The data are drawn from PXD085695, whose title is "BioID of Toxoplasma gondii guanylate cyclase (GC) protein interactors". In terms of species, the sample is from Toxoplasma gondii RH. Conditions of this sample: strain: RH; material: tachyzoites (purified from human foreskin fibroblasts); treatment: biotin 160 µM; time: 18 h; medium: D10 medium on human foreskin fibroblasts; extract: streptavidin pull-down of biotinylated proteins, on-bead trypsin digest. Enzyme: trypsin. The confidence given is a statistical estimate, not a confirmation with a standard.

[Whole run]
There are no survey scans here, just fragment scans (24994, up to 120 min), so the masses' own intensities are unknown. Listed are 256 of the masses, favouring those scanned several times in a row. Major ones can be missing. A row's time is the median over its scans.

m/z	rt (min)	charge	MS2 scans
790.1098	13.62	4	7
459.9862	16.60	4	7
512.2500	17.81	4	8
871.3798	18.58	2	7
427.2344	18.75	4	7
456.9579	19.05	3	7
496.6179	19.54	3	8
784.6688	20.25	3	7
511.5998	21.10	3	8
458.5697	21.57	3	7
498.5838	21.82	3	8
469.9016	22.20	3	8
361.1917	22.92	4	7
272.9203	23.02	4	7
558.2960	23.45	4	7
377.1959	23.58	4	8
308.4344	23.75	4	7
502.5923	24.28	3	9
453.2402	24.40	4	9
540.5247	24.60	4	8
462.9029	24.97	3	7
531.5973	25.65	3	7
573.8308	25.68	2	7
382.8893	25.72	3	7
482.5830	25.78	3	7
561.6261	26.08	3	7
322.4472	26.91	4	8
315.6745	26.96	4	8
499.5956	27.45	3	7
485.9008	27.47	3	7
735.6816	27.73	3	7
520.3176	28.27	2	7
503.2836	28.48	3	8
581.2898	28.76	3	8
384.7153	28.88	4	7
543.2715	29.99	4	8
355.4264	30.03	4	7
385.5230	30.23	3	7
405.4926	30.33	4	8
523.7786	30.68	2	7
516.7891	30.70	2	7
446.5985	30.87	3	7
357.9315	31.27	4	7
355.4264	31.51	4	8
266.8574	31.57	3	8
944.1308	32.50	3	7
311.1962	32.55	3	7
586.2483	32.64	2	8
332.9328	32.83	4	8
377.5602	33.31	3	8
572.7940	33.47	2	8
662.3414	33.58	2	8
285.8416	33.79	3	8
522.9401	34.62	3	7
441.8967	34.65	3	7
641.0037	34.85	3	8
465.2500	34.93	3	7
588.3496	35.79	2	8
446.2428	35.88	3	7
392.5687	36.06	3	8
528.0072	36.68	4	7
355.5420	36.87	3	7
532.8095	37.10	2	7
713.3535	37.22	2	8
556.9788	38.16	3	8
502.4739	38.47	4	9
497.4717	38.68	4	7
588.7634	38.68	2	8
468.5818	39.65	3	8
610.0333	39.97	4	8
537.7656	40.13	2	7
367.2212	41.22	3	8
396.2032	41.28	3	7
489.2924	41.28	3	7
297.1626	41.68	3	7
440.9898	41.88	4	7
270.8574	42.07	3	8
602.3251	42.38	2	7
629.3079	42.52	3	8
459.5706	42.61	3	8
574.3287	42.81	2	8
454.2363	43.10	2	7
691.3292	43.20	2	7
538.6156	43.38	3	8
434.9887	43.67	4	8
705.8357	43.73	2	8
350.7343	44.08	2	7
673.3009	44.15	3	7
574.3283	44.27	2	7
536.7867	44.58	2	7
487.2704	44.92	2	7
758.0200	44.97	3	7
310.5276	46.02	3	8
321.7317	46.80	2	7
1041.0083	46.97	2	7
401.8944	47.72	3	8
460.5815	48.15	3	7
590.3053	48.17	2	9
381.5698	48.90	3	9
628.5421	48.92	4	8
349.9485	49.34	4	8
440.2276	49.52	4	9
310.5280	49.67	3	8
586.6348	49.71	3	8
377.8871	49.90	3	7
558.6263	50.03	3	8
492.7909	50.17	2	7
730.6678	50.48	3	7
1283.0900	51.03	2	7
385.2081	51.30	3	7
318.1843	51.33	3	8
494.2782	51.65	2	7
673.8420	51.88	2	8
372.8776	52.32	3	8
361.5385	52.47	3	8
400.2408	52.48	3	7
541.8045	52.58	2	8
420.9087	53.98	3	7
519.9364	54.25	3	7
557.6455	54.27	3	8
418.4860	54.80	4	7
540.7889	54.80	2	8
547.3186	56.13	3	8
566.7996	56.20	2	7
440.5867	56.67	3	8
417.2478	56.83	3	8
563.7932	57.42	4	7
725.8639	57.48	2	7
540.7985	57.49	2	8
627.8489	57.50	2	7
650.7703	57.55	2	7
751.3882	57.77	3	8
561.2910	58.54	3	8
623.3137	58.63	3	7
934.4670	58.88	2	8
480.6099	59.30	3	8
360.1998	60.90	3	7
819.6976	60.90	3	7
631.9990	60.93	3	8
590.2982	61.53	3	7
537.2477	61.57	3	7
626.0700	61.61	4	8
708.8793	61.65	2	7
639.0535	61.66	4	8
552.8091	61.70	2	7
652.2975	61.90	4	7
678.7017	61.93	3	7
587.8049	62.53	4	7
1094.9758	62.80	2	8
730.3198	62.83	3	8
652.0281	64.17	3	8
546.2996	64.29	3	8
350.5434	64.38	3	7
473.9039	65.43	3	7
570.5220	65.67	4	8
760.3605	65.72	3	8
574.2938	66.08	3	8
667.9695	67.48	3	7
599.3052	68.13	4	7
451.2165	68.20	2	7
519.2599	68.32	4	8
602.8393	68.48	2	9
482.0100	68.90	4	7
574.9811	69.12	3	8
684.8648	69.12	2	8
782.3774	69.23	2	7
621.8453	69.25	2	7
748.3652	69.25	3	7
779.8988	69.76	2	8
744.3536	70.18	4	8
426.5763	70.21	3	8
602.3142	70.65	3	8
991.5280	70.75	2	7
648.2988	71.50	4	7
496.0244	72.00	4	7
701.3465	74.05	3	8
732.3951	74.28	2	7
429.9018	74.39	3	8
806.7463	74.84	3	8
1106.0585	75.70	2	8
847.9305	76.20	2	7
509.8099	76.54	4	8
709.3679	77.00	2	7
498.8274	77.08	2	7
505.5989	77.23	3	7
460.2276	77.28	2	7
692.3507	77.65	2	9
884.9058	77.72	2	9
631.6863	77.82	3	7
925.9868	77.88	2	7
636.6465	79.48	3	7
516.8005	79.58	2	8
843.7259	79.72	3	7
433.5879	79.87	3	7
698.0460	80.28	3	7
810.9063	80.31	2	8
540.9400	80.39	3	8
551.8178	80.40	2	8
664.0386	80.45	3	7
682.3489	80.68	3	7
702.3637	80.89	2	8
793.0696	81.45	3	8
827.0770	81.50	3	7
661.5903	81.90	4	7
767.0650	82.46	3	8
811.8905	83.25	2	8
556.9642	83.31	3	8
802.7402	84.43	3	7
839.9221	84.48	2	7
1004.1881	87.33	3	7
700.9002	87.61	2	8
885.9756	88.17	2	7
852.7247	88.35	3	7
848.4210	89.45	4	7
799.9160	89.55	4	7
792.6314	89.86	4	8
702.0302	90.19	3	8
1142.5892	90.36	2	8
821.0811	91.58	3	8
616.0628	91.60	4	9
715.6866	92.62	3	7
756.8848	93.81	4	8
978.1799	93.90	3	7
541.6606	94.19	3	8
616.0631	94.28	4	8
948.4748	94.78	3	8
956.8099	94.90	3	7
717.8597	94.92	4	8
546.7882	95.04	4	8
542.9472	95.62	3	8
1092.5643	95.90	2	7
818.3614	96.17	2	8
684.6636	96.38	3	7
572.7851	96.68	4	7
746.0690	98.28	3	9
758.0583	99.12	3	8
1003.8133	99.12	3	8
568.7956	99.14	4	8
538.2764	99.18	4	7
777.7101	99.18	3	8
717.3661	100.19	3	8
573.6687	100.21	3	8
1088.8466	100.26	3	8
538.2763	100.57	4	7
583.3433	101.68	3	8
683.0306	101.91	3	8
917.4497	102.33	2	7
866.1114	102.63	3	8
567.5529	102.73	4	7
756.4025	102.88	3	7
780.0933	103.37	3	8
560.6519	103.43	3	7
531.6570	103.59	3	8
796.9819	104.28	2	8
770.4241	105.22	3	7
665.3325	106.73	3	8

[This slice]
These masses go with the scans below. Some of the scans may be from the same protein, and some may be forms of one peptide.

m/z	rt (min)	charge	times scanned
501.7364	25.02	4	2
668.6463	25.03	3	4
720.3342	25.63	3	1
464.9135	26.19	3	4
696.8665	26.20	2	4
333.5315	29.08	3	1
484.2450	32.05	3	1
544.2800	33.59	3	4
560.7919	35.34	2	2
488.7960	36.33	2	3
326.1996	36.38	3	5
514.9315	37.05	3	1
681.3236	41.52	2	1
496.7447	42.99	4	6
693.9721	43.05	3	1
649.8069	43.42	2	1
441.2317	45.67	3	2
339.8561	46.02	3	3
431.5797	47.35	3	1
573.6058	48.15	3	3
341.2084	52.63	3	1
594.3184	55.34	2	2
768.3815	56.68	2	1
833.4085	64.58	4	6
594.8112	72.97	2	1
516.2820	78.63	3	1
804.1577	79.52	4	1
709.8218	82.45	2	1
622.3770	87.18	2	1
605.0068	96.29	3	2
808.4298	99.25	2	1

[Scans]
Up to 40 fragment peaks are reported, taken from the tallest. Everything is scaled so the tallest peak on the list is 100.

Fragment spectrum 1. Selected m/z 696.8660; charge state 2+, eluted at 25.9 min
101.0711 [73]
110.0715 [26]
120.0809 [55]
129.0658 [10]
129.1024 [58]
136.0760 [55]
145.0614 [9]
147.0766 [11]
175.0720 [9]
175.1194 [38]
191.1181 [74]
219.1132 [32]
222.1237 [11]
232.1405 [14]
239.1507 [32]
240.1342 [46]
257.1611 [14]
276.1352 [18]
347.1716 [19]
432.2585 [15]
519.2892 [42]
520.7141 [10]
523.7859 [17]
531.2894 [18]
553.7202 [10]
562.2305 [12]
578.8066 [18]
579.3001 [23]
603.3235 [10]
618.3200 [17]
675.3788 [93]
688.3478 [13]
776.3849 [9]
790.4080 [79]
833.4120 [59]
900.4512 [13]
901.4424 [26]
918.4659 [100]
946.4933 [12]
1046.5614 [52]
Fragment annotation:
- y(1), 175.1194
- y(2), 232.1405
- y(4), 432.2585
- y(5), 519.2892
- y(7), 675.3788
- y(8), 790.4080
- y(9), 918.4659
- y(10), 1046.5614
- y(10) 2+, 523.7859
- b(2), 219.1132
- b(3), 347.1716
- b(5), 603.3235
- y(9)-H2O, 900.4512
- y(9)-NH3, 901.4424
- y(11)-H2O 2+, 578.8066
- y(11)-NH3 2+, 579.3001
- a(2), 191.1181
- precursor-NH3 2+, 688.3478
- internal SS-CO, 147.0766
- internal SS, 175.0720
- internal QK, 257.1611
- internal FQ, 276.1352
- Q immonium, 101.0711
- F immonium, 120.0809
Candidate: AFQKQDGVSSLGR, secure
From: Small ribosomal subunit protein uS17 (BN1205_067990, B9PMU7)

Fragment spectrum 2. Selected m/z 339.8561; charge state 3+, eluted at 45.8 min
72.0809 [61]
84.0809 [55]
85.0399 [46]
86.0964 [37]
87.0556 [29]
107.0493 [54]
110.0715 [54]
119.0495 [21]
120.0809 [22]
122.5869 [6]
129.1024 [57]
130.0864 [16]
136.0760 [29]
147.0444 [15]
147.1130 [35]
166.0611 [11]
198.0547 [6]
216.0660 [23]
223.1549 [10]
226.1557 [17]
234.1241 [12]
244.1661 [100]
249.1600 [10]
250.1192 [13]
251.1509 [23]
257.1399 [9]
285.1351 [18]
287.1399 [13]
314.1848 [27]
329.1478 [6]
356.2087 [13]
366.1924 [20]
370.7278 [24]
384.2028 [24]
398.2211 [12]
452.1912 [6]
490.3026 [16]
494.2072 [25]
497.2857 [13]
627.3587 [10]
Fragment annotation:
- y(1), 147.1130
- y(2), 244.1661
- y(2) 2+, 122.5869
- y(4), 490.3026
- y(5), 627.3587
- y(5) 2+, 314.1848
- y(6) 2+, 370.7278
- y(1)-H2O, 129.1024
- y(1)-NH3, 130.0864
- y(2)-H2O, 226.1557
- a(1), 87.0556
- a(2), 250.1192
- internal LH-CO, 223.1549
- internal LH, 251.1509
- internal HF-CO, 257.1399
- internal HF, 285.1351
- internal HFV, 384.2028
- internal LHF, 398.2211
- internal LHFV, 497.2857
- V immonium, 72.0809
- K-NH3 immonium, 84.0809
- L/I immonium, 86.0964
- H immonium, 110.0715
- F immonium, 120.0809
- Y immonium, 136.0760
Candidate: NYLHFVPK, secure
From: Small ribosomal subunit protein uS17 (BN1205_067990, B9PMU7)

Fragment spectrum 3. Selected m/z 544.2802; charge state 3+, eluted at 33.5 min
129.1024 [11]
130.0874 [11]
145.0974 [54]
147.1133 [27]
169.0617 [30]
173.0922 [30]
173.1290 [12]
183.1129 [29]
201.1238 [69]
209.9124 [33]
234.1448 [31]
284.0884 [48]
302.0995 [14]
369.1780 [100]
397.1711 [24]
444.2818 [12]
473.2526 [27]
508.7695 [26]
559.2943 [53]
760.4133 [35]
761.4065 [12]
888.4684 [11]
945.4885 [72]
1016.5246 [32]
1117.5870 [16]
Fragment annotation:
- y(1), 147.1133
- y(2), 234.1448
- y(4), 444.2818
- y(6), 760.4133
- y(7), 888.4684
- y(8), 945.4885
- y(8) 2+, 473.2526
- y(9), 1016.5246
- y(9) 2+, 508.7695
- y(10), 1117.5870
- y(10) 2+, 559.2943
- b(3), 302.0995
- y(1)-H2O, 129.1024
- y(1)-NH3, 130.0874
- b(2)-H2O, 169.0617
- b(3)-H2O, 284.0884
- b(4)-H2O, 397.1711
- internal TA-CO, 145.0974
- internal TA, 173.0922
- internal VT-CO, 173.1290
- internal VT-H2O, 183.1129
- internal VT, 201.1238
Candidate: EGDIVTAGQC[+57.0215]RPLSK, secure
From: Small ribosomal subunit protein uS17 (BN1205_067990, B9PMU7)

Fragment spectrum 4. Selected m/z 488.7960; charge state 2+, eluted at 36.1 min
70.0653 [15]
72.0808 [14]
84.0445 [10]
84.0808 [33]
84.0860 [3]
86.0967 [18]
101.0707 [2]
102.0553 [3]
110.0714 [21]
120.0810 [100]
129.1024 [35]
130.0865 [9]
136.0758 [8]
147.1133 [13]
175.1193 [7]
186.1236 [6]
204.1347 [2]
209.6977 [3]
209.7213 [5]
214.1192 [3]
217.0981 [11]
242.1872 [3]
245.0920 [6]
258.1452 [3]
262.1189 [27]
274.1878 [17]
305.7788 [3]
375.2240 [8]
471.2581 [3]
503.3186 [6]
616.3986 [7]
Fragment annotation:
- y(1), 147.1133
- y(3), 375.2240
- y(4), 503.3186
- y(5), 616.3986
- b(2), 262.1189
- y(1)-H2O, 129.1024
- y(1)-NH3, 130.0865
- y(2)-H2O, 258.1452
- b(2)-NH3, 245.0920
- internal NV-CO, 186.1236
- internal NV, 214.1192
- internal LK, 242.1872
- V immonium, 72.0808
- E-H2O immonium, 84.0445
- K-NH3 immonium, 84.0808
- L/I immonium, 86.0967
- E immonium, 102.0553
- F immonium, 120.0810
Candidate: FNVLKVEK, secure
From: Small ribosomal subunit protein uS17 (BN1205_067990, B9PMU7)

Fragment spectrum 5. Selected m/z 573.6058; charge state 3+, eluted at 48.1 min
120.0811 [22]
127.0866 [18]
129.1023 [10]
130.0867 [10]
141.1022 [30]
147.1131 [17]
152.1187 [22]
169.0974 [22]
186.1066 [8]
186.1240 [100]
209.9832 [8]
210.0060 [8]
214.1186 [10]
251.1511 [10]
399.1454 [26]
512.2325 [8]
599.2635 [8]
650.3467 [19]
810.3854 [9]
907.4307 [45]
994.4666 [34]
Fragment annotation:
- y(1), 147.1131
- y(5), 650.3467
- y(6), 810.3854
- y(7), 907.4307
- y(8), 994.4666
- b(2), 214.1186
- y(1)-H2O, 129.1023
- y(1)-NH3, 130.0867
- a(2), 186.1240
- internal HL, 251.1511
- internal TC[+57.0215]H, 399.1454
- internal TC[+57.0215]HL, 512.2325
- F immonium, 120.0811
Candidate: NVTC[+57.0215]HLSPC[+57.0215]FEQVK, probable
From: Small ribosomal subunit protein uS17 (BN1205_067990, B9PMU7)

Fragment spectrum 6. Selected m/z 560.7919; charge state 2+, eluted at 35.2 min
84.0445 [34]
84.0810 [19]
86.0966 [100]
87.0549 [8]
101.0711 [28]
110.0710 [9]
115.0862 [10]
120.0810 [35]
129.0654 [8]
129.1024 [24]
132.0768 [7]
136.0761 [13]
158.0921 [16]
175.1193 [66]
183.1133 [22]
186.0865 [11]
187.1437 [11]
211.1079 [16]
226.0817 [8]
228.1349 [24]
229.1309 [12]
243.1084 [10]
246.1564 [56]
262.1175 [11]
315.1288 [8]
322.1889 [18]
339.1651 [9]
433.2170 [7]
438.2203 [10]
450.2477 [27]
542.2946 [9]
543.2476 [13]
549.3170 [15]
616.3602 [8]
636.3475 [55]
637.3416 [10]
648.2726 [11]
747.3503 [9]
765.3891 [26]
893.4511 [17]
Fragment annotation:
- y(1), 175.1193
- y(2), 322.1889
- y(3), 450.2477
- y(4), 549.3170
- y(5), 636.3475
- y(6), 765.3891
- y(7), 893.4511
- b(2), 228.1349
- y(1)-NH3, 158.0921
- y(3)-NH3, 433.2170
- y(7)-H2O 2+, 438.2203
- b(2)-NH3, 211.1079
- b(3)-NH3, 339.1651
- internal NQ, 243.1084
- E-H2O immonium, 84.0445
- L/I immonium, 86.0966
- N immonium, 87.0549
- Q immonium, 101.0711
- F immonium, 120.0810
Candidate: LNQESVQFR, secure
From: Putative vesicle-associated membrane protein (BN1205_025150, B9Q5D6)

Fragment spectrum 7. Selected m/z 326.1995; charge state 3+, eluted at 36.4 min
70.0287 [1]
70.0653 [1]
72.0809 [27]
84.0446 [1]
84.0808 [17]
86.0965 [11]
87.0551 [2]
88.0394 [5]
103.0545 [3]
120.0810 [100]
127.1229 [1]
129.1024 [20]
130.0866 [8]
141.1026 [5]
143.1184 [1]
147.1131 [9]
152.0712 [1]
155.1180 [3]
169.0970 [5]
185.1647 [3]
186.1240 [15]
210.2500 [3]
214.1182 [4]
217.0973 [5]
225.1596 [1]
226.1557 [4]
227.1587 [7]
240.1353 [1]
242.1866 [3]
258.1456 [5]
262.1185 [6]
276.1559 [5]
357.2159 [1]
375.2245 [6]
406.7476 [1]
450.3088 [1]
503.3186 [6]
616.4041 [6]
The same neutral mass as scan 4, at another charge and at about the same time. Shared peaks include scan 4's b(2), y(1), y(3), y(4) and y(5).
Fragment annotation:
- y(1), 147.1131
- y(2), 276.1559
- y(3), 375.2245
- y(4), 503.3186
- y(5), 616.4041
- b(2), 262.1185
- y(1)-H2O, 129.1024
- y(1)-NH3, 130.0866
- y(2)-H2O, 258.1456
- y(3)-H2O, 357.2159
- y(7)-NH3 2+, 406.7476
- internal NV-CO, 186.1240
- internal NV, 214.1182
- internal LK, 242.1866
- V immonium, 72.0809
- E-H2O immonium, 84.0446
- K-NH3 immonium, 84.0808
- L/I immonium, 86.0965
- N immonium, 87.0551
- F immonium, 120.0810
Candidate: FNVLKVEK, secure
From: Small ribosomal subunit protein uS17 (BN1205_067990, B9PMU7)

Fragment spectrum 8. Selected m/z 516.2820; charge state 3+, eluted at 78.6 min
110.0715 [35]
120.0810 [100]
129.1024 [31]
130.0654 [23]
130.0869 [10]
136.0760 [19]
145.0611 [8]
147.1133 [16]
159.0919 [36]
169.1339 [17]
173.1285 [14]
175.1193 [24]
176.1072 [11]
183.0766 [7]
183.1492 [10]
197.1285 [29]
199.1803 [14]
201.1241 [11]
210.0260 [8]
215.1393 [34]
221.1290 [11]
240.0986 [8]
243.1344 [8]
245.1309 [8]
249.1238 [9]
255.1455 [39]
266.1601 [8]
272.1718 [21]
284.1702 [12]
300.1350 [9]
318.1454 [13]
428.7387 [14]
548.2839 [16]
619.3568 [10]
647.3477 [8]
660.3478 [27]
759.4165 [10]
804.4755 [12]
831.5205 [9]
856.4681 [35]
Fragment annotation:
- y(1), 147.1133
- y(2), 284.1702
- y(5), 660.3478
- y(6), 759.4165
- y(7), 856.4681
- y(7) 2+, 428.7387
- b(2), 243.1344
- y(1)-H2O, 129.1024
- y(1)-NH3, 130.0869
- y(2)-H2O, 266.1601
- a(2), 215.1393
- internal PV-CO, 169.1339
- internal SL-CO, 173.1285
- internal PV, 197.1285
- internal SL, 201.1241
- internal FT-CO, 221.1290
- internal FT, 249.1238
- H immonium, 110.0715
- F immonium, 120.0810
Candidate: ELFTSLPVTFQHK, secure
From: Pyrophosphate--fructose 6-phosphate 1-phosphotransferase (BN1205_067980, B9Q857)

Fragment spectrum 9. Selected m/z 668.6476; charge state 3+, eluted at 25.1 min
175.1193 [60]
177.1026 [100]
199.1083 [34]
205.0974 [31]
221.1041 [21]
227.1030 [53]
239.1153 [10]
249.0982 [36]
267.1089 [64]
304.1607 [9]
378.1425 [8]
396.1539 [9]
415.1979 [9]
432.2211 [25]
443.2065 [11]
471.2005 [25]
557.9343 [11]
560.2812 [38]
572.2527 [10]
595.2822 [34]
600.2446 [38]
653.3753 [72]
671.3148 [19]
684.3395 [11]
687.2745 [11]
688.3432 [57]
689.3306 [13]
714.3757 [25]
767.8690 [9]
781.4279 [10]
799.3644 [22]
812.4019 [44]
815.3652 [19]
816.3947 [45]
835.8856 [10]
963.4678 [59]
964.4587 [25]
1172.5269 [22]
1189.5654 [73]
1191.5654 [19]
Fragment annotation:
- y(1), 175.1193
- y(2), 304.1607
- y(3), 432.2211
- y(4), 560.2812
- y(5), 688.3432
- y(6), 816.3947
- y(7), 963.4678
- y(9), 1189.5654
- y(9) 2+, 595.2822
- y(13) 2+, 835.8856
- b(2), 205.0974
- b(4), 471.2005
- b(5), 600.2446
- b(6), 687.2745
- b(7), 815.3652
- y(3)-NH3, 415.1979
- y(5)-NH3, 671.3148
- y(6)-NH3, 799.3644
- y(9)-NH3, 1172.5269
- a(2), 177.1026
- a(4), 443.2065
- internal PE-CO, 199.1083
- internal PE, 227.1030
- internal EH-CO, 239.1153
- internal EH-H2O, 249.0982
- internal EH, 267.1089
- internal EHE-H2O, 378.1425
- internal EHE, 396.1539
Candidate: GFEHESKPEFQQQQER, secure
From: Splicing factor U2AF protein (TGVEG_308920, A0A125YHH9)

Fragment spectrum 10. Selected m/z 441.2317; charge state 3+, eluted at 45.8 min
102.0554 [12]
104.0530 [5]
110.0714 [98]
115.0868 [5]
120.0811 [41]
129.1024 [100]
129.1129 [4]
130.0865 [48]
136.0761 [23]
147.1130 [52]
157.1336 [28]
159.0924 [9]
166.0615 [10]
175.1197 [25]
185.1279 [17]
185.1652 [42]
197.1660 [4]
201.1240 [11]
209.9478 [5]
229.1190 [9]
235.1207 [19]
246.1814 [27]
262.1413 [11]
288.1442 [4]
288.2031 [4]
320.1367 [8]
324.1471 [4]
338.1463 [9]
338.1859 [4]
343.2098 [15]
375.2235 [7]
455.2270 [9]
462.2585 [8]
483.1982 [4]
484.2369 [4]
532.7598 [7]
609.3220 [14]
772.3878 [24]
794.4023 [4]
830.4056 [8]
Fragment annotation:
- y(1), 147.1130
- y(2), 246.1814
- y(3), 375.2235
- y(4), 462.2585
- y(5), 609.3220
- y(6), 772.3878
- y(7) 2+, 455.2270
- y(1)-H2O, 129.1024
- y(1)-NH3, 130.0865
- a(2), 185.1652
- internal VE-CO, 201.1240
- internal VE, 229.1190
- internal EAH-H2O, 320.1367
- internal EAH, 338.1463
- E immonium, 102.0554
- H immonium, 110.0714
- F immonium, 120.0811
- Y immonium, 136.0761
Candidate: IVEAHYFSEVK, secure
From: Splicing factor U2AF protein (TGVEG_308920, A0A125YHH9)

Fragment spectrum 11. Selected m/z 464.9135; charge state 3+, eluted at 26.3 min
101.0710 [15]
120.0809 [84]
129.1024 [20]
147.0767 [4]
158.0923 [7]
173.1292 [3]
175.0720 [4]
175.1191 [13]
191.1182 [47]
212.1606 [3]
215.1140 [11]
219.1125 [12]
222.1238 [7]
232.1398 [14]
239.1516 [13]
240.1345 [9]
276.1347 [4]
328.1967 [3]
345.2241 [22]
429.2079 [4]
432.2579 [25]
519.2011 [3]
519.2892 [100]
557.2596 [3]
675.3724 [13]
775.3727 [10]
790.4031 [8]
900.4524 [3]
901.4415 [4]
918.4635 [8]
Same neutral mass as scan 1, at another charge and at about the same time. The peaks in common include scan 1's b(2), y(1), y(2), y(4), y(5), y(7), y(8) and y(9).
Fragment annotation:
- y(1), 175.1191
- y(2), 232.1398
- y(3), 345.2241
- y(4), 432.2579
- y(5), 519.2892
- y(7), 675.3724
- y(8), 790.4031
- y(9), 918.4635
- b(2), 219.1125
- b(7), 775.3727
- y(1)-NH3, 158.0923
- y(2)-NH3, 215.1140
- y(3)-NH3, 328.1967
- y(9)-H2O, 900.4524
- y(9)-NH3, 901.4415
- b(8)-NH3 2+, 429.2079
- a(2), 191.1182
- internal SS-CO, 147.0767
- internal SS, 175.0720
- internal FQ, 276.1347
- Q immonium, 101.0710
- F immonium, 120.0809
Candidate: AFQKQDGVSSLGR, secure
From: Small ribosomal subunit protein uS17 (BN1205_067990, B9PMU7)

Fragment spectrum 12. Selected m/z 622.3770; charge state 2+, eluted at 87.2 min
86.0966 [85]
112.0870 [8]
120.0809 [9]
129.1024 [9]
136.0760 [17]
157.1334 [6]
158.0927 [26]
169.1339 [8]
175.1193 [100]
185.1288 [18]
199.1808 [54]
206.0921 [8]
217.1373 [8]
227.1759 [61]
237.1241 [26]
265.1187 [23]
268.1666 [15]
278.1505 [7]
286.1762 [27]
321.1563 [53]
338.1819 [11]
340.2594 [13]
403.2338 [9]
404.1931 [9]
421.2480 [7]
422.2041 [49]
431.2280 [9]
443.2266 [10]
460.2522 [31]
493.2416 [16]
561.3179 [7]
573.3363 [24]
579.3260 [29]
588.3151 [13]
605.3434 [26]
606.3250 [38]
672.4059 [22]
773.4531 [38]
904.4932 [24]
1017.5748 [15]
Fragment annotation:
- y(1), 175.1193
- y(4), 460.2522
- y(5), 573.3363
- y(6), 672.4059
- y(7), 773.4531
- y(8), 904.4932
- y(9), 1017.5748
- b(2), 227.1759
- b(3), 340.2594
- y(1)-NH3, 158.0927
- y(4)-NH3, 443.2266
- a(2), 199.1808
- L/I immonium, 86.0966
- R-NH3 immonium, 112.0870
Candidate: ILLMTVLPTSR, secure
From: Uncharacterized protein (BN1205_027560, B6KRG4)

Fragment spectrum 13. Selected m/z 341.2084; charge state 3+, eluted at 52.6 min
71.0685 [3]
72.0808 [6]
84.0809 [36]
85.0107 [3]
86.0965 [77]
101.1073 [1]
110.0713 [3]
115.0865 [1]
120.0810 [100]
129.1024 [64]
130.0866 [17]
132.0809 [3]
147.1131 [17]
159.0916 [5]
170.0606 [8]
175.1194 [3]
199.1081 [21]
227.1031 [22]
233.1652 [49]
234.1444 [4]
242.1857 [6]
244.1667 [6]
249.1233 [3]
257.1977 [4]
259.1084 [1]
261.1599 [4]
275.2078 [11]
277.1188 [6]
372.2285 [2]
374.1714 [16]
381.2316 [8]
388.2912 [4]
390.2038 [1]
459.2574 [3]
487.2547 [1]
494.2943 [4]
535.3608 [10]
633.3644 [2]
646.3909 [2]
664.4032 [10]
Fragment annotation:
- y(1), 147.1131
- y(2), 275.2078
- y(3), 388.2912
- y(4), 535.3608
- y(5), 664.4032
- y(6) 2+, 381.2316
- b(2), 261.1599
- b(4), 487.2547
- y(1)-H2O, 129.1024
- y(1)-NH3, 130.0866
- y(2)-H2O, 257.1977
- y(5)-H2O, 646.3909
- y(6)-H2O 2+, 372.2285
- a(2), 233.1652
- a(4), 459.2574
- internal PE-CO, 199.1081
- internal PE, 227.1031
- internal IK, 242.1857
- internal EF-CO, 249.1233
- internal EF-H2O, 259.1084
- internal EF, 277.1188
- internal PEF, 374.1714
- internal EFI, 390.2038
- K-NH3 immonium, 84.0809
- L/I immonium, 86.0965
- K immonium, 101.1073
- F immonium, 120.0810
Candidate: FIPEFIKK, secure
From: Dolichol-phosphate mannosyltransferase subunit 1 (TGVEG_277970, A0A125YYD7)

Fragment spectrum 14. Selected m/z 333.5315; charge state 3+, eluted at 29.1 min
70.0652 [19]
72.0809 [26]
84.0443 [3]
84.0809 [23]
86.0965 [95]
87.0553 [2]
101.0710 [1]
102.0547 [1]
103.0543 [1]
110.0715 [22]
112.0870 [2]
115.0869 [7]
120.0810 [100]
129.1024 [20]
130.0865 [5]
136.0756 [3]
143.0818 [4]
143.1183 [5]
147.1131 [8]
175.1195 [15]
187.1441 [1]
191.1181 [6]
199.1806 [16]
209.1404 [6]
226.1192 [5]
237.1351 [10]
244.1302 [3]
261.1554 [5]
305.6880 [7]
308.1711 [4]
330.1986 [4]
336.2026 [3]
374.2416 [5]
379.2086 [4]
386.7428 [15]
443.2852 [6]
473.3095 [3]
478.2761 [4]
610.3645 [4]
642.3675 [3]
Fragment annotation:
- y(1), 147.1131
- y(2), 261.1554
- y(3), 374.2416
- y(4), 473.3095
- y(5), 610.3645
- y(5) 2+, 305.6880
- y(1)-H2O, 129.1024
- y(1)-NH3, 130.0865
- y(2)-NH3, 244.1302
- a(2), 191.1181
- internal AA-CO, 115.0869
- internal AA, 143.0818
- internal VH-CO, 209.1404
- internal VH, 237.1351
- internal AVH, 308.1711
- internal VHV, 336.2026
- internal AAVH, 379.2086
- V immonium, 72.0809
- K-NH3 immonium, 84.0809
- L/I immonium, 86.0965
- N immonium, 87.0553
- H immonium, 110.0715
- F immonium, 120.0810
Candidate: FAAVHVINK, secure
From: Coatomer subunit gamma (BN1205_020600, B6KDL6)

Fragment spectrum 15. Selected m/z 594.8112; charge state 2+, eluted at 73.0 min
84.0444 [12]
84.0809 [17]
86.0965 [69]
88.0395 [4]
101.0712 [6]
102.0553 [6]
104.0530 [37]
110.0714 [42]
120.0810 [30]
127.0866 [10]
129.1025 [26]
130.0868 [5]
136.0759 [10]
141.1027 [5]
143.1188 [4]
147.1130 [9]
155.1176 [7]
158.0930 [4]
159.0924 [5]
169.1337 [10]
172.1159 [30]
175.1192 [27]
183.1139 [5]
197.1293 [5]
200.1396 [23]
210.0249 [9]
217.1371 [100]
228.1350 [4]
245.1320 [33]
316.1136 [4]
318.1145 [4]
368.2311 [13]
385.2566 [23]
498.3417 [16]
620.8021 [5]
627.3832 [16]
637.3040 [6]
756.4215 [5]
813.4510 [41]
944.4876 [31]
Fragment annotation:
- y(1), 175.1192
- y(3), 385.2566
- y(4), 498.3417
- y(5), 627.3832
- y(6), 756.4215
- y(7), 813.4510
- y(8), 944.4876
- b(2), 245.1320
- y(1)-NH3, 158.0930
- y(3)-NH3, 368.2311
- a(2), 217.1371
- internal GEE, 316.1136
- internal MGE, 318.1145
- E-H2O immonium, 84.0444
- L/I immonium, 86.0965
- E immonium, 102.0553
- M immonium, 104.0530
Candidate: MLMGEEIPLR, secure
From: Dynamin-like protein, putative (BN1205_058930, B9Q341)

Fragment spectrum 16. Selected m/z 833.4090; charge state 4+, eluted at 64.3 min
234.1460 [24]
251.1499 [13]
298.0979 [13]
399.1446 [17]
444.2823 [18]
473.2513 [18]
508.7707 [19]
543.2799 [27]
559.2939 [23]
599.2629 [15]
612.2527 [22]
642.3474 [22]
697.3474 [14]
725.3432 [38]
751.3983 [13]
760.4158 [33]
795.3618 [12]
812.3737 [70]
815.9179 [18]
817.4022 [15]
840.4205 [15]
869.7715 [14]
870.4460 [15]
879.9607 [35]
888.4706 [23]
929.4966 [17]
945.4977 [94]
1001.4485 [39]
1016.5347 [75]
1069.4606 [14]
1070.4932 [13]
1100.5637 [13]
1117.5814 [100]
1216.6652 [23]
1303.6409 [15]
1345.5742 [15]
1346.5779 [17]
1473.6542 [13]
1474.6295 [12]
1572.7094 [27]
Relative to scan 3, the neutral mass is about 1699.79 Da heavier. The peaks in common include that scan's y(6), y(7), y(8), y(8) 2+, y(9), y(9) 2+, y(10) and y(10) 2+.
Fragment annotation:
- y(2), 234.1460
- y(4), 444.2823
- y(6), 760.4158
- y(7), 888.4706
- y(8), 945.4977
- y(8) 2+, 473.2513
- y(9), 1016.5347
- y(9) 2+, 508.7707
- y(10), 1117.5814
- y(10) 2+, 559.2939
- y(14) 2+, 751.3983
- y(15) 2+, 815.9179
- y(16) 2+, 879.9607
- y(17) 2+, 929.4966
- y(22) 3+, 840.4205
- y(23) 2+, 1303.6409
- b(5), 612.2527
- b(6), 725.3432
- b(7), 812.3737
- b(9), 1069.4606
- b(11), 1345.5742
- b(13), 1572.7094
- b(17) 2+, 1001.4485
- y(10)-NH3, 1100.5637
- a(6), 697.3474
- internal HL, 251.1499
- internal C[+57.0215]H, 298.0979
- internal TC[+57.0215]H, 399.1446
- b(11) M+1, 1346.5779
Candidate: NVTC[+57.0215]HLSPC[+57.0215]FEQVKEGDIVTAGQC[+57.0215]RPLSK, secure
From: Small ribosomal subunit protein uS17 (BN1205_067990, B9PMU7)

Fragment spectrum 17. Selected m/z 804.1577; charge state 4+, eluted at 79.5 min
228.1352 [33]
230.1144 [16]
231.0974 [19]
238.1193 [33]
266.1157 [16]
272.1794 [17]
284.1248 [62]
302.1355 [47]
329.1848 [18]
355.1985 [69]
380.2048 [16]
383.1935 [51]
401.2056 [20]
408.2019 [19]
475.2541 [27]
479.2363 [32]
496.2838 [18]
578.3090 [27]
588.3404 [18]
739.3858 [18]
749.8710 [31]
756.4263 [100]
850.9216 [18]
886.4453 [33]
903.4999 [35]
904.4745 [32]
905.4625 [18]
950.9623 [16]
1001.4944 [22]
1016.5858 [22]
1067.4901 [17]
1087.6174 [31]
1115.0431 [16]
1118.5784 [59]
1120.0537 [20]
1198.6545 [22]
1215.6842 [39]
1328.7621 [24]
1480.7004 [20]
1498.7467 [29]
Fragment annotation:
- y(5), 475.2541
- y(6), 588.3404
- y(8), 756.4263
- y(9), 903.4999
- y(10), 1016.5858
- y(11), 1087.6174
- y(12), 1215.6842
- y(13), 1328.7621
- y(22) 2+, 1118.5784
- y(28) 3+, 905.4625
- b(2), 231.0974
- b(3), 302.1355
- b(4), 401.2056
- b(31) 2+, 1498.7467
- y(3)-H2O, 329.1848
- y(12)-NH3, 1198.6545
- b(3)-H2O, 284.1248
- b(4)-H2O, 383.1935
- internal VAG, 228.1352
Candidate: ETAVVAGAAAHPGAEAC[+57.0215]NAHIQALFPALGAEAK, probable
From: Pyrophosphate--fructose 6-phosphate 1-phosphotransferase (BN1205_067980, B9Q857)

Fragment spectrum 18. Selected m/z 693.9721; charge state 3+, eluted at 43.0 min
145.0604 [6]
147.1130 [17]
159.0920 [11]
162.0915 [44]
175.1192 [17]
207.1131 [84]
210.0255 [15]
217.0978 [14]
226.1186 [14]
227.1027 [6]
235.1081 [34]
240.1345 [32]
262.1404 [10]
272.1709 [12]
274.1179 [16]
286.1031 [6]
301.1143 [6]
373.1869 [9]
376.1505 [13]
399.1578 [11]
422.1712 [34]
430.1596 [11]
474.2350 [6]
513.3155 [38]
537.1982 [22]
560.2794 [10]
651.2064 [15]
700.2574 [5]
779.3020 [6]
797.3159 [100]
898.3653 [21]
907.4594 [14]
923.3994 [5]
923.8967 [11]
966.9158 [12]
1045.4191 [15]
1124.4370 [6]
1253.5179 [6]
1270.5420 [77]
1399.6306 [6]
Fragment annotation:
- y(1), 147.1130
- y(2), 262.1404
- y(3), 422.1712
- y(4), 537.1982
- y(5), 700.2574
- y(6), 797.3159
- y(6) 2+, 399.1578
- y(7), 898.3653
- y(10), 1270.5420
- y(16) 2+, 923.3994
- y(17) 2+, 966.9158
- b(2), 235.1081
- y(6)-H2O, 779.3020
- y(10)-NH3, 1253.5179
- b(2)-H2O, 217.0978
- b(3)-H2O, 274.1179
- a(2), 207.1131
- internal SG, 145.0604
- internal PQ, 226.1186
- internal PQF, 373.1869
- internal PYD, 376.1505
- internal PQFT, 474.2350
- internal PYDC[+57.0215]D, 651.2064
- y(16) 2+ M+1, 923.8967
Candidate: FSGSSSEKPQFTPYDC[+57.0215]DK, secure
From: Coatomer subunit gamma (BN1205_020600, B6KDL6)

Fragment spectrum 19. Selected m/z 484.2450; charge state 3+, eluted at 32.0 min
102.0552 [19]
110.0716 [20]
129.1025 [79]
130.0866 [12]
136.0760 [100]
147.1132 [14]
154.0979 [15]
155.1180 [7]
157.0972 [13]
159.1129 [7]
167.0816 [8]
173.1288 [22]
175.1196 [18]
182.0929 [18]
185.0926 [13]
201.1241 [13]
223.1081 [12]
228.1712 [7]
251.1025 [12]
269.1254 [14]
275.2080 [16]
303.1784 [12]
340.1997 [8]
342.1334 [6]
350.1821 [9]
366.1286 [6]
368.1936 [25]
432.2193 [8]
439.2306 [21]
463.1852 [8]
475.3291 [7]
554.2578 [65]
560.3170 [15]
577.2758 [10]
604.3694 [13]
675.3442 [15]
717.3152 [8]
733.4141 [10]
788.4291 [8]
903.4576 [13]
Fragment annotation:
- y(1), 175.1196
- y(2), 303.1784
- y(3), 432.2193
- y(4), 560.3170
- y(5), 675.3442
- y(6), 788.4291
- y(7), 903.4576
- y(9) 2+, 577.2758
- b(2), 201.1241
- a(2), 173.1288
- internal SYD, 366.1286
- internal PSYD, 463.1852
- E immonium, 102.0552
- Y immonium, 136.0760
Candidate: LSPSYDIDKEQR, secure
From: DNA-directed RNA polymerase I RPA43 (BN1205_005360, B6KGS8)

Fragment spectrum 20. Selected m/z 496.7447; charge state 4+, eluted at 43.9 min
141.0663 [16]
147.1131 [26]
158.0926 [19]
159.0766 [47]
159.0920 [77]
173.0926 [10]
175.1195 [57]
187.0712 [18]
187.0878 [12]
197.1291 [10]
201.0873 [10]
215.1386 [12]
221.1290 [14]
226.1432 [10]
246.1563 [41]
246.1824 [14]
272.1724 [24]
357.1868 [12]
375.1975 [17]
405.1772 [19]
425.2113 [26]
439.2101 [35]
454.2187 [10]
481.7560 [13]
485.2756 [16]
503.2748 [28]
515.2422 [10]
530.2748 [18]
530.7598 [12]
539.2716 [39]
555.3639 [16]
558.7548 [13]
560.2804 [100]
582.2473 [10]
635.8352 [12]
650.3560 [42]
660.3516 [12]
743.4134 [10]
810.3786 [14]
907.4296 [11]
Against scan 5, this peptide measures about 265.15 Da heavier. Shared peaks include that scan's y(1), y(5), y(6) and y(7).
Fragment annotation:
- y(1), 147.1131
- y(2), 246.1824
- y(4), 503.2748
- y(5), 650.3560
- y(6), 810.3786
- y(7), 907.4296
- y(7) 2+, 454.2187
- b(7) 2+, 439.2101
- b(9) 2+, 539.2716
- y(4)-H2O, 485.2756
- b(9)-NH3 2+, 530.7598
- internal FEQ, 405.1772
Candidate: HKNVTC[+57.0215]HLSPC[+57.0215]FEQVK, probable
From: Small ribosomal subunit protein uS17 (BN1205_067990, B9PMU7)

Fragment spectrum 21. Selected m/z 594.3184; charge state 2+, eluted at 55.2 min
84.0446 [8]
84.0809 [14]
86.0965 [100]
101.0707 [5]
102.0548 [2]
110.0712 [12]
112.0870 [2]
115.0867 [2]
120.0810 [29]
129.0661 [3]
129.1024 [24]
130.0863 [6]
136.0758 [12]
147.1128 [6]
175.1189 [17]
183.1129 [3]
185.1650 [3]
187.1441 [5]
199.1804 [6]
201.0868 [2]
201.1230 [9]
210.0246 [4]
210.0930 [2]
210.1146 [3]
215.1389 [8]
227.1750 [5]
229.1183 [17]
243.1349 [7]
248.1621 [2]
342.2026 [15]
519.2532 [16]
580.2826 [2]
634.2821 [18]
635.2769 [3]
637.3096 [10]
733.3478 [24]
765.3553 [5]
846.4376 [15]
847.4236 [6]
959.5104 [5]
Fragment annotation:
- y(1), 175.1189
- y(4), 519.2532
- y(5), 634.2821
- y(6), 733.3478
- y(7), 846.4376
- y(8), 959.5104
- b(2), 229.1183
- b(3), 342.2026
- a(2), 201.1230
- internal IL-CO, 199.1804
- internal IL, 227.1750
- E-H2O immonium, 84.0446
- L/I immonium, 86.0965
- Q immonium, 101.0707
- E immonium, 102.0548
- R-NH3 immonium, 112.0870
Candidate: IDILVDQSER, secure
From: Putative vesicle-associated membrane protein (BN1205_025150, B9Q5D6)

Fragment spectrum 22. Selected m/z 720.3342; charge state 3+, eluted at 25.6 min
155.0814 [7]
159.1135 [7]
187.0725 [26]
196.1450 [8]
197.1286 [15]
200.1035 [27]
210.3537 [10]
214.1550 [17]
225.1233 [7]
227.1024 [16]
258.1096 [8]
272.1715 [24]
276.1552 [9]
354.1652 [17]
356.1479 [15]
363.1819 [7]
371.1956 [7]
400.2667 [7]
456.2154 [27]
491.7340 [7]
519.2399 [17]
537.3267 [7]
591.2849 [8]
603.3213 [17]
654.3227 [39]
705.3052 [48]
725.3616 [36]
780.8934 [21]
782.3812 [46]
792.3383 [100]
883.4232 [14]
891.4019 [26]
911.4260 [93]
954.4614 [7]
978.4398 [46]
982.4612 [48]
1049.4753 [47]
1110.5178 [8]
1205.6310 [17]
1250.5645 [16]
Fragment annotation:
- y(2), 276.1552
- y(4), 519.2399
- y(6), 705.3052
- y(7), 792.3383
- y(8), 891.4019
- y(9), 978.4398
- y(10), 1049.4753
- b(6), 654.3227
- b(7), 725.3616
- b(7) 2+, 363.1819
- b(8), 782.3812
- b(9), 911.4260
- b(9) 2+, 456.2154
- b(10), 982.4612
- b(10) 2+, 491.7340
- b(11), 1110.5178
- b(12) 2+, 591.2849
- a(9), 883.4232
- a(10), 954.4614
- internal GE, 187.0725
- internal AQ, 200.1035
- internal EAG, 258.1096
Candidate: RPAEAEAGEAQASVSGENEEK, secure
From: Cullin family protein (TGRH88_014150, A0A7J6KD56)

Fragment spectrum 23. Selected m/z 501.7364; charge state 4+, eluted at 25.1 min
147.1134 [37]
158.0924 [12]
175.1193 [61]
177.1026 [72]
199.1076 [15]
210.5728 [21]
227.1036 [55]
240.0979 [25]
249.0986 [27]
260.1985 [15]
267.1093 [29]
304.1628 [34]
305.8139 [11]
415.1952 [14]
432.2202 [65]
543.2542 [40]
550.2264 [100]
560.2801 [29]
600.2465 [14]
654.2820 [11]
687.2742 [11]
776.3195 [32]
The same neutral mass as scan 9, at another charge and at about the same time. Recurring here: scan 9's b(5), b(6), y(1), y(2), y(3) and y(4).
Fragment annotation:
- y(1), 175.1193
- y(2), 304.1628
- y(3), 432.2202
- y(4), 560.2801
- b(5), 600.2465
- b(6), 687.2742
- y(1)-NH3, 158.0924
- y(3)-NH3, 415.1952
- y(4)-NH3, 543.2542
- a(2), 177.1026
- internal PE-CO, 199.1076
- internal PE, 227.1036
- internal EH-H2O, 249.0986
- internal EH, 267.1093
Candidate: GFEHESKPEFQQQQER, probable
From: Splicing factor U2AF protein (TGVEG_308920, A0A125YHH9)

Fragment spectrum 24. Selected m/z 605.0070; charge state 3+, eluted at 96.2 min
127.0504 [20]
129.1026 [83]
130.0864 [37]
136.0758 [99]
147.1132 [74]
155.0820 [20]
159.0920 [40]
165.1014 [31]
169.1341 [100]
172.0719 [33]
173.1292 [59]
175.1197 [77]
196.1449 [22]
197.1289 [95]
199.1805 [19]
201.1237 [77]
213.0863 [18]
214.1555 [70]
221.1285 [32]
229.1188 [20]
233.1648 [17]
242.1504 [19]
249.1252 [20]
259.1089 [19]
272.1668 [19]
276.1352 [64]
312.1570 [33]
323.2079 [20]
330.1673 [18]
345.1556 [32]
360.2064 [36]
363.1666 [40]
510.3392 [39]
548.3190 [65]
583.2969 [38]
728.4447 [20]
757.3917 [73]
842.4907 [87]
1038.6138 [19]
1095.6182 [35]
Fragment annotation:
- y(1), 147.1132
- y(4), 510.3392
- y(6), 728.4447
- y(7), 842.4907
- y(9), 1038.6138
- y(10), 1095.6182
- y(10) 2+, 548.3190
- b(2), 242.1504
- y(1)-H2O, 129.1026
- y(1)-NH3, 130.0864
- b(3)-H2O, 323.2079
- b(7)-H2O, 757.3917
- a(2), 214.1555
- internal VET-H2O, 312.1570
- internal VET, 330.1673
Candidate: QLVETFGPVNAFHLLK, probable
From: Splicing factor U2AF protein (TGVEG_308920, A0A125YHH9)

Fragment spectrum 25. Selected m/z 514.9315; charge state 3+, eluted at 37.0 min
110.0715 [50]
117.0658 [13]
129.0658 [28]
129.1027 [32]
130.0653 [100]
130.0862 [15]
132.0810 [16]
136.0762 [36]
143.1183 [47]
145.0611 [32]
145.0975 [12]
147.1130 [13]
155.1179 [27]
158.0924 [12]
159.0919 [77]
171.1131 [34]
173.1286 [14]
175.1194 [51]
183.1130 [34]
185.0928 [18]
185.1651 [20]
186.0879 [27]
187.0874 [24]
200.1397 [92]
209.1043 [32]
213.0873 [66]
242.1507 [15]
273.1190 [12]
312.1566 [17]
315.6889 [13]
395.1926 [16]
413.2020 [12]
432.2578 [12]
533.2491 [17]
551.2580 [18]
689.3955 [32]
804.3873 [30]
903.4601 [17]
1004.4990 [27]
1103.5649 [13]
Fragment annotation:
- y(1), 147.1130
- y(3), 432.2578
- y(6), 804.3873
- y(7), 903.4601
- y(8), 1004.4990
- y(9), 1103.5649
- y(1)-H2O, 129.1027
- y(1)-NH3, 130.0862
- a(2), 200.1397
Candidate: NLPDVTVNEEERK, secure
From: Uncharacterized protein (BN1205_027560, B6KRG4)

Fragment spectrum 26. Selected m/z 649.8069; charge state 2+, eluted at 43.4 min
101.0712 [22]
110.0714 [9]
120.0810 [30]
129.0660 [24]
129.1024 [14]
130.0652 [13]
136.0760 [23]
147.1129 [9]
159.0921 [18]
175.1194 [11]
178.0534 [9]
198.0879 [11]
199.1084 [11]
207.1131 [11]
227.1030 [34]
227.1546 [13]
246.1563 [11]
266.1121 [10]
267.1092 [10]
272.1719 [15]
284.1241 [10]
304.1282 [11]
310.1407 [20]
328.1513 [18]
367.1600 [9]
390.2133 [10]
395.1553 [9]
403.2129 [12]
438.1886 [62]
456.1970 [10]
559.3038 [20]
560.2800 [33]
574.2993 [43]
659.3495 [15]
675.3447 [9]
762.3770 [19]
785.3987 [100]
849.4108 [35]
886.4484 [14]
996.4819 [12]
Fragment annotation:
- y(1), 147.1129
- y(3), 390.2133
- y(5), 574.2993
- y(6), 675.3447
- y(7), 762.3770
- y(8), 849.4108
- y(9), 996.4819
- b(2), 129.0660
- y(1)-H2O, 129.1024
- b(3)-H2O, 198.0879
- a(2), 101.0712
- F immonium, 120.0810
- W immonium, 159.0921
Candidate: GASSFSSTPSGWK, secure
From: Splicing factor U2AF protein (TGVEG_308920, A0A125YHH9)

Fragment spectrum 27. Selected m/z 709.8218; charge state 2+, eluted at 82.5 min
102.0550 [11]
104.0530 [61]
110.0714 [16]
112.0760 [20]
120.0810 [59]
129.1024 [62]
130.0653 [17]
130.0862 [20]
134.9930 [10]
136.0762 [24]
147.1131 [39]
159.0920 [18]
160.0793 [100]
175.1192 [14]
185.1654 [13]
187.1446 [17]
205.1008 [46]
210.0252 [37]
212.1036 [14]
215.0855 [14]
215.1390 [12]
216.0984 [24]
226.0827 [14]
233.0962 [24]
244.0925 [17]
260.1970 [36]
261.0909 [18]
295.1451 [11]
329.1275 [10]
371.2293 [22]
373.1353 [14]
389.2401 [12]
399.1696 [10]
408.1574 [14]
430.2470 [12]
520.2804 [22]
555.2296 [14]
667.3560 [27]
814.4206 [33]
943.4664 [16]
Fragment annotation:
- y(1), 147.1131
- y(2), 260.1970
- y(3), 389.2401
- y(4), 520.2804
- y(5), 667.3560
- y(6), 814.4206
- y(7), 943.4664
- b(2), 233.0962
- y(1)-H2O, 129.1024
- y(1)-NH3, 130.0862
- y(3)-H2O, 371.2293
- b(2)-H2O, 215.0855
- b(3)-H2O, 329.1275
- a(2), 205.1008
- internal TN, 216.0984
- internal NE-H2O, 226.0827
- internal NE, 244.0925
- internal ME, 261.0909
- internal FF, 295.1451
- internal NEE, 373.1353
- internal FME, 408.1574
- internal EFFM, 555.2296
- E immonium, 102.0550
- M immonium, 104.0530
- F immonium, 120.0810
Candidate: MTNEEFFMEIK, secure
From: DnaJ domain-containing protein (BN1205_108850, B9QP20)

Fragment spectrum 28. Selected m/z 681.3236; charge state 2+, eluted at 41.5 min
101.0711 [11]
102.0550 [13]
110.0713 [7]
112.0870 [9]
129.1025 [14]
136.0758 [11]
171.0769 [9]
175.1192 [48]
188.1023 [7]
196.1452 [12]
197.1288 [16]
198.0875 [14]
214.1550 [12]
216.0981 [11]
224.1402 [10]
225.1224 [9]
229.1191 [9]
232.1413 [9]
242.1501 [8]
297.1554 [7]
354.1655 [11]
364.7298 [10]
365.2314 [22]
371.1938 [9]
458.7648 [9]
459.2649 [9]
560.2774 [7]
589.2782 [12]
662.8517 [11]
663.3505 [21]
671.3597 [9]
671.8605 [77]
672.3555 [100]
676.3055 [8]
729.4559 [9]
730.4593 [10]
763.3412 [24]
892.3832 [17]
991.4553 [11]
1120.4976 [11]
Fragment annotation:
- y(1), 175.1192
- y(2), 232.1413
- y(5), 589.2782
- y(6), 676.3055
- y(7), 763.3412
- y(8), 892.3832
- y(9), 991.4553
- y(10), 1120.4976
- b(2), 242.1501
- b(3), 371.1938
- b(2)-H2O, 224.1402
- b(2)-NH3, 225.1224
- b(3)-NH3, 354.1655
- a(1), 101.0711
- a(2), 214.1550
- E immonium, 102.0550
- R-NH3 immonium, 112.0870
Candidate: QLEVESSPMEGR, secure
From: Uncharacterized protein (BN1205_067630, B9PMQ4)

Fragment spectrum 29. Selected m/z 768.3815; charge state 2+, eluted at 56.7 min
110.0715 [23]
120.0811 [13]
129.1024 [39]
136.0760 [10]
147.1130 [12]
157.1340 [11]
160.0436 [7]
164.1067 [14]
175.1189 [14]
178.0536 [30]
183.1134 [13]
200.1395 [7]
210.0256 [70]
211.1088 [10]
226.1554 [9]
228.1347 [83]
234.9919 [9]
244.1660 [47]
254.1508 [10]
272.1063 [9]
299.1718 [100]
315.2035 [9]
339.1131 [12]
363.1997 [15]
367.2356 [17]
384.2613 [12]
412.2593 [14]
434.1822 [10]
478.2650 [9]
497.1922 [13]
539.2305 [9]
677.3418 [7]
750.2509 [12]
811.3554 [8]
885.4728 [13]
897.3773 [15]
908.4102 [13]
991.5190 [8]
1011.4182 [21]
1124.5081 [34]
Fragment annotation:
- y(1), 147.1130
- y(2), 244.1660
- y(3), 315.2035
- y(4), 478.2650
- y(8), 897.3773
- y(9), 1011.4182
- y(10), 1124.5081
- b(2), 228.1347
- b(3), 299.1718
- b(4), 412.2593
- y(1)-H2O, 129.1024
- y(2)-H2O, 226.1554
- b(2)-NH3, 211.1088
- a(2), 200.1395
- a(4), 384.2613
- Y immonium, 136.0760
Candidate: LNAILNGC[+57.0215]SDYAPK, secure
From: Mitochondrial import inner membrane translocase subunit, putative (BN1205_031700, B9PZG4)

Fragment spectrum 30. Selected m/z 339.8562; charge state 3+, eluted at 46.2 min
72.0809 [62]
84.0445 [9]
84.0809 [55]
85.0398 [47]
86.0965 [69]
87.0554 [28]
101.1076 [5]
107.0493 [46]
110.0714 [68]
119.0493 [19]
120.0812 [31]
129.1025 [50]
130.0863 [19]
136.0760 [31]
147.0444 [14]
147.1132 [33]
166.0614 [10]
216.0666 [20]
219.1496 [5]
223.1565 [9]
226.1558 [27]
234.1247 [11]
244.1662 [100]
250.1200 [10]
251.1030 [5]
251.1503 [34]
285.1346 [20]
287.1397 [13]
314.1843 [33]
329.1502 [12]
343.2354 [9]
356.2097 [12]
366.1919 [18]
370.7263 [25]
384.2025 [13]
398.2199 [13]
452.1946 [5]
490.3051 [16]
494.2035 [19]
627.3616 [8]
Same precursor as scan 2 and at about the same time. Recurring here: that scan's y(1), y(2), y(4), y(5), y(5) 2+ and y(6) 2+.
Fragment annotation:
- y(1), 147.1132
- y(2), 244.1662
- y(3), 343.2354
- y(4), 490.3051
- y(5), 627.3616
- y(5) 2+, 314.1843
- y(6) 2+, 370.7263
- y(1)-H2O, 129.1025
- y(1)-NH3, 130.0863
- y(2)-H2O, 226.1558
- a(1), 87.0554
- a(2), 250.1200
- internal LH-CO, 223.1565
- internal LH, 251.1503
- internal HF, 285.1346
- internal HFV, 384.2025
- internal LHF, 398.2199
- V immonium, 72.0809
- K-NH3 immonium, 84.0809
- L/I immonium, 86.0965
- K immonium, 101.1076
- H immonium, 110.0714
- F immonium, 120.0812
- Y immonium, 136.0760
Candidate: NYLHFVPK, secure
From: Small ribosomal subunit protein uS17 (BN1205_067990, B9PMU7)

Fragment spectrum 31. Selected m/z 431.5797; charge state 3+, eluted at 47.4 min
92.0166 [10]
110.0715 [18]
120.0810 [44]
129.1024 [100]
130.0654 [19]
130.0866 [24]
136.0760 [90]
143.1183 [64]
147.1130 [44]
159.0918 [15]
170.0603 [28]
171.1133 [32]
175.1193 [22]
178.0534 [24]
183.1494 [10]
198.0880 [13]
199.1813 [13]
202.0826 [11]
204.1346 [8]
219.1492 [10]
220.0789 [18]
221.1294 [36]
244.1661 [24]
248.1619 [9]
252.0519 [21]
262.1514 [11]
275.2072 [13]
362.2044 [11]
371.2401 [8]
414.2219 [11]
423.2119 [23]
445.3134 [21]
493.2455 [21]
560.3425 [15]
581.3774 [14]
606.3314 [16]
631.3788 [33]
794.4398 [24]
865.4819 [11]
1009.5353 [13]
Fragment annotation:
- y(1), 147.1130
- y(2), 275.2072
- y(4), 445.3134
- y(5), 560.3425
- y(6), 631.3788
- y(7), 794.4398
- y(8), 865.4819
- y(10), 1009.5353
- b(2), 171.1133
- y(1)-H2O, 129.1024
- y(1)-NH3, 130.0866
- a(2), 143.1183
- Y immonium, 136.0760
Candidate: LGLGSAYADGLKK, secure
From: Dolichol-phosphate mannosyltransferase subunit 1 (TGVEG_277970, A0A125YYD7)

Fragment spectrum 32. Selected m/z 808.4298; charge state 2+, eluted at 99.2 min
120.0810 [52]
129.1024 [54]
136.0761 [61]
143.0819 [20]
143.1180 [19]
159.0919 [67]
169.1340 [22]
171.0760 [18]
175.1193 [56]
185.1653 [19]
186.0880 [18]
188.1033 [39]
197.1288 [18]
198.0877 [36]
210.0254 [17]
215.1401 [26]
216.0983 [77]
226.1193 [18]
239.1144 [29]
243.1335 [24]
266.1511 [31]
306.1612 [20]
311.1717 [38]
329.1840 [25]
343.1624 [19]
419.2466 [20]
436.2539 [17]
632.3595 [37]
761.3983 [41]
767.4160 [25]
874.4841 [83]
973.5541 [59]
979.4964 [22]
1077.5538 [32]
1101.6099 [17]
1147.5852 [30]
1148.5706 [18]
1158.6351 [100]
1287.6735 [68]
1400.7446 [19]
Fragment annotation:
- y(1), 175.1193
- y(2), 306.1612
- y(3), 419.2466
- y(5), 632.3595
- y(6), 761.3983
- y(7), 874.4841
- y(8), 973.5541
- y(9), 1101.6099
- y(10), 1158.6351
- y(11), 1287.6735
- y(12), 1400.7446
- b(2), 216.0983
- b(3), 329.1840
- b(2)-H2O, 198.0877
- b(3)-H2O, 311.1717
- a(2), 188.1033
- internal GQ, 186.0880
- internal TL-H2O, 197.1288
- internal TL, 215.1401
- internal LE, 243.1335
- internal ENV, 343.1624
Candidate: NTLEGQVLENVLMR, secure
From: Coatomer subunit gamma (BN1205_020600, B6KDL6)

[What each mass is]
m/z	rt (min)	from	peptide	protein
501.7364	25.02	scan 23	GFEHESKPEFQQQQER	Splicing factor U2AF protein (A0A125YHH9)
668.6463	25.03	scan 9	GFEHESKPEFQQQQER	Splicing factor U2AF protein (A0A125YHH9)
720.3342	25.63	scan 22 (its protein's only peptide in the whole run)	RPAEAEAGEAQASVSGENEEK	Cullin family protein (A0A7J6KD56) (rests on one peptide)
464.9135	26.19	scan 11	AFQKQDGVSSLGR	Small ribosomal subunit protein uS17 (B9PMU7)
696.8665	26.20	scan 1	AFQKQDGVSSLGR	Small ribosomal subunit protein uS17 (B9PMU7)
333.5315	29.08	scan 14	FAAVHVINK	Coatomer subunit gamma (B6KDL6)
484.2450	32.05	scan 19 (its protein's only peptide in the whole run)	LSPSYDIDKEQR	DNA-directed RNA polymerase I RPA43 (B6KGS8) (rests on one peptide)
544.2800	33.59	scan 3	EGDIVTAGQC[+57.0215]RPLSK	Small ribosomal subunit protein uS17 (B9PMU7)
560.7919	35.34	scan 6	LNQESVQFR	Putative vesicle-associated membrane protein (B9Q5D6)
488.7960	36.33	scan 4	FNVLKVEK	Small ribosomal subunit protein uS17 (B9PMU7)
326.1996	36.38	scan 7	FNVLKVEK	Small ribosomal subunit protein uS17 (B9PMU7)
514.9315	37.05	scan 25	NLPDVTVNEEERK	Uncharacterized protein (B6KRG4)
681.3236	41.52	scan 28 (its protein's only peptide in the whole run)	QLEVESSPMEGR	Uncharacterized protein (B9PMQ4) (rests on one peptide)
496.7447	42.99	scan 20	HKNVTC[+57.0215]HLSPC[+57.0215]FEQVK	Small ribosomal subunit protein uS17 (B9PMU7)
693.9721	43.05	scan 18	FSGSSSEKPQFTPYDC[+57.0215]DK	Coatomer subunit gamma (B6KDL6)
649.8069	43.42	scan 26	GASSFSSTPSGWK	Splicing factor U2AF protein (A0A125YHH9)
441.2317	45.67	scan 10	IVEAHYFSEVK	Splicing factor U2AF protein (A0A125YHH9)
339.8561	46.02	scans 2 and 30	NYLHFVPK	Small ribosomal subunit protein uS17 (B9PMU7)
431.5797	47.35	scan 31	LGLGSAYADGLKK	Dolichol-phosphate mannosyltransferase subunit 1 (A0A125YYD7)
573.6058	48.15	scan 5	NVTC[+57.0215]HLSPC[+57.0215]FEQVK	Small ribosomal subunit protein uS17 (B9PMU7)
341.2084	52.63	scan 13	FIPEFIKK	Dolichol-phosphate mannosyltransferase subunit 1 (A0A125YYD7)
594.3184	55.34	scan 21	IDILVDQSER	Putative vesicle-associated membrane protein (B9Q5D6)
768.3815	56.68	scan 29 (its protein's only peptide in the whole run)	LNAILNGC[+57.0215]SDYAPK	Mitochondrial import inner membrane translocase subunit, putative (B9PZG4) (rests on one peptide)
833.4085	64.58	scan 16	NVTC[+57.0215]HLSPC[+57.0215]FEQVKEGDIVTAGQC[+57.0215]RPLSK	Small ribosomal subunit protein uS17 (B9PMU7)
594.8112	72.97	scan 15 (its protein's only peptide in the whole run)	MLMGEEIPLR	Dynamin-like protein, putative (B9Q341) (rests on one peptide)
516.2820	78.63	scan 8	ELFTSLPVTFQHK	Pyrophosphate--fructose 6-phosphate 1-phosphotransferase (B9Q857)
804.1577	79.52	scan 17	ETAVVAGAAAHPGAEAC[+57.0215]NAHIQALFPALGAEAK	Pyrophosphate--fructose 6-phosphate 1-phosphotransferase (B9Q857)
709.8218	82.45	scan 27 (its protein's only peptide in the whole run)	MTNEEFFMEIK	DnaJ domain-containing protein (B9QP20) (rests on one peptide)
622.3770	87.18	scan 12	ILLMTVLPTSR	Uncharacterized protein (B6KRG4)
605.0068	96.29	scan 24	QLVETFGPVNAFHLLK	Splicing factor U2AF protein (A0A125YHH9)
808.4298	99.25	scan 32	NTLEGQVLENVLMR	Coatomer subunit gamma (B6KDL6)

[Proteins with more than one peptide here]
- Scans 1, 2, 3, 4, 5, 7, 11, 16, 20 and 30: 7 peptides of Small ribosomal subunit protein uS17 (BN1205_067990, B9PMU7). These scans cover residues 11-23, 91-98, 106-136 and 140-147 of its 161 residues.
- Scans 6 and 21: 2 peptides of Putative vesicle-associated membrane protein (BN1205_025150, B9Q5D6). These scans cover residues 155-173 of its 221 residues.
- Scans 8 and 17: 2 peptides of Pyrophosphate--fructose 6-phosphate 1-phosphotransferase (BN1205_067980, B9Q857). These scans cover residues 624-656 and 997-1009 of its 1225 residues.
- Scans 9, 10, 23, 24 and 26: 4 peptides of Splicing factor U2AF protein (TGVEG_308920, A0A125YHH9). These scans cover residues 97-109, 387-402, 539-554 and 630-640 of its 770 residues.
- Scans 12 and 25: 2 peptides of Uncharacterized protein (BN1205_027560, B6KRG4). These scans cover residues 620-632 and 873-883 of its 1174 residues.
- Scans 13 and 31: 2 peptides of Dolichol-phosphate mannosyltransferase subunit 1 (TGVEG_277970, A0A125YYD7). These scans cover residues 77-89 and 108-115 of its 241 residues.
- Scans 14, 18 and 32: 3 peptides of Coatomer subunit gamma (BN1205_020600, B6KDL6). These scans cover residues 21-38, 358-366 and 830-843 of its 1044 residues.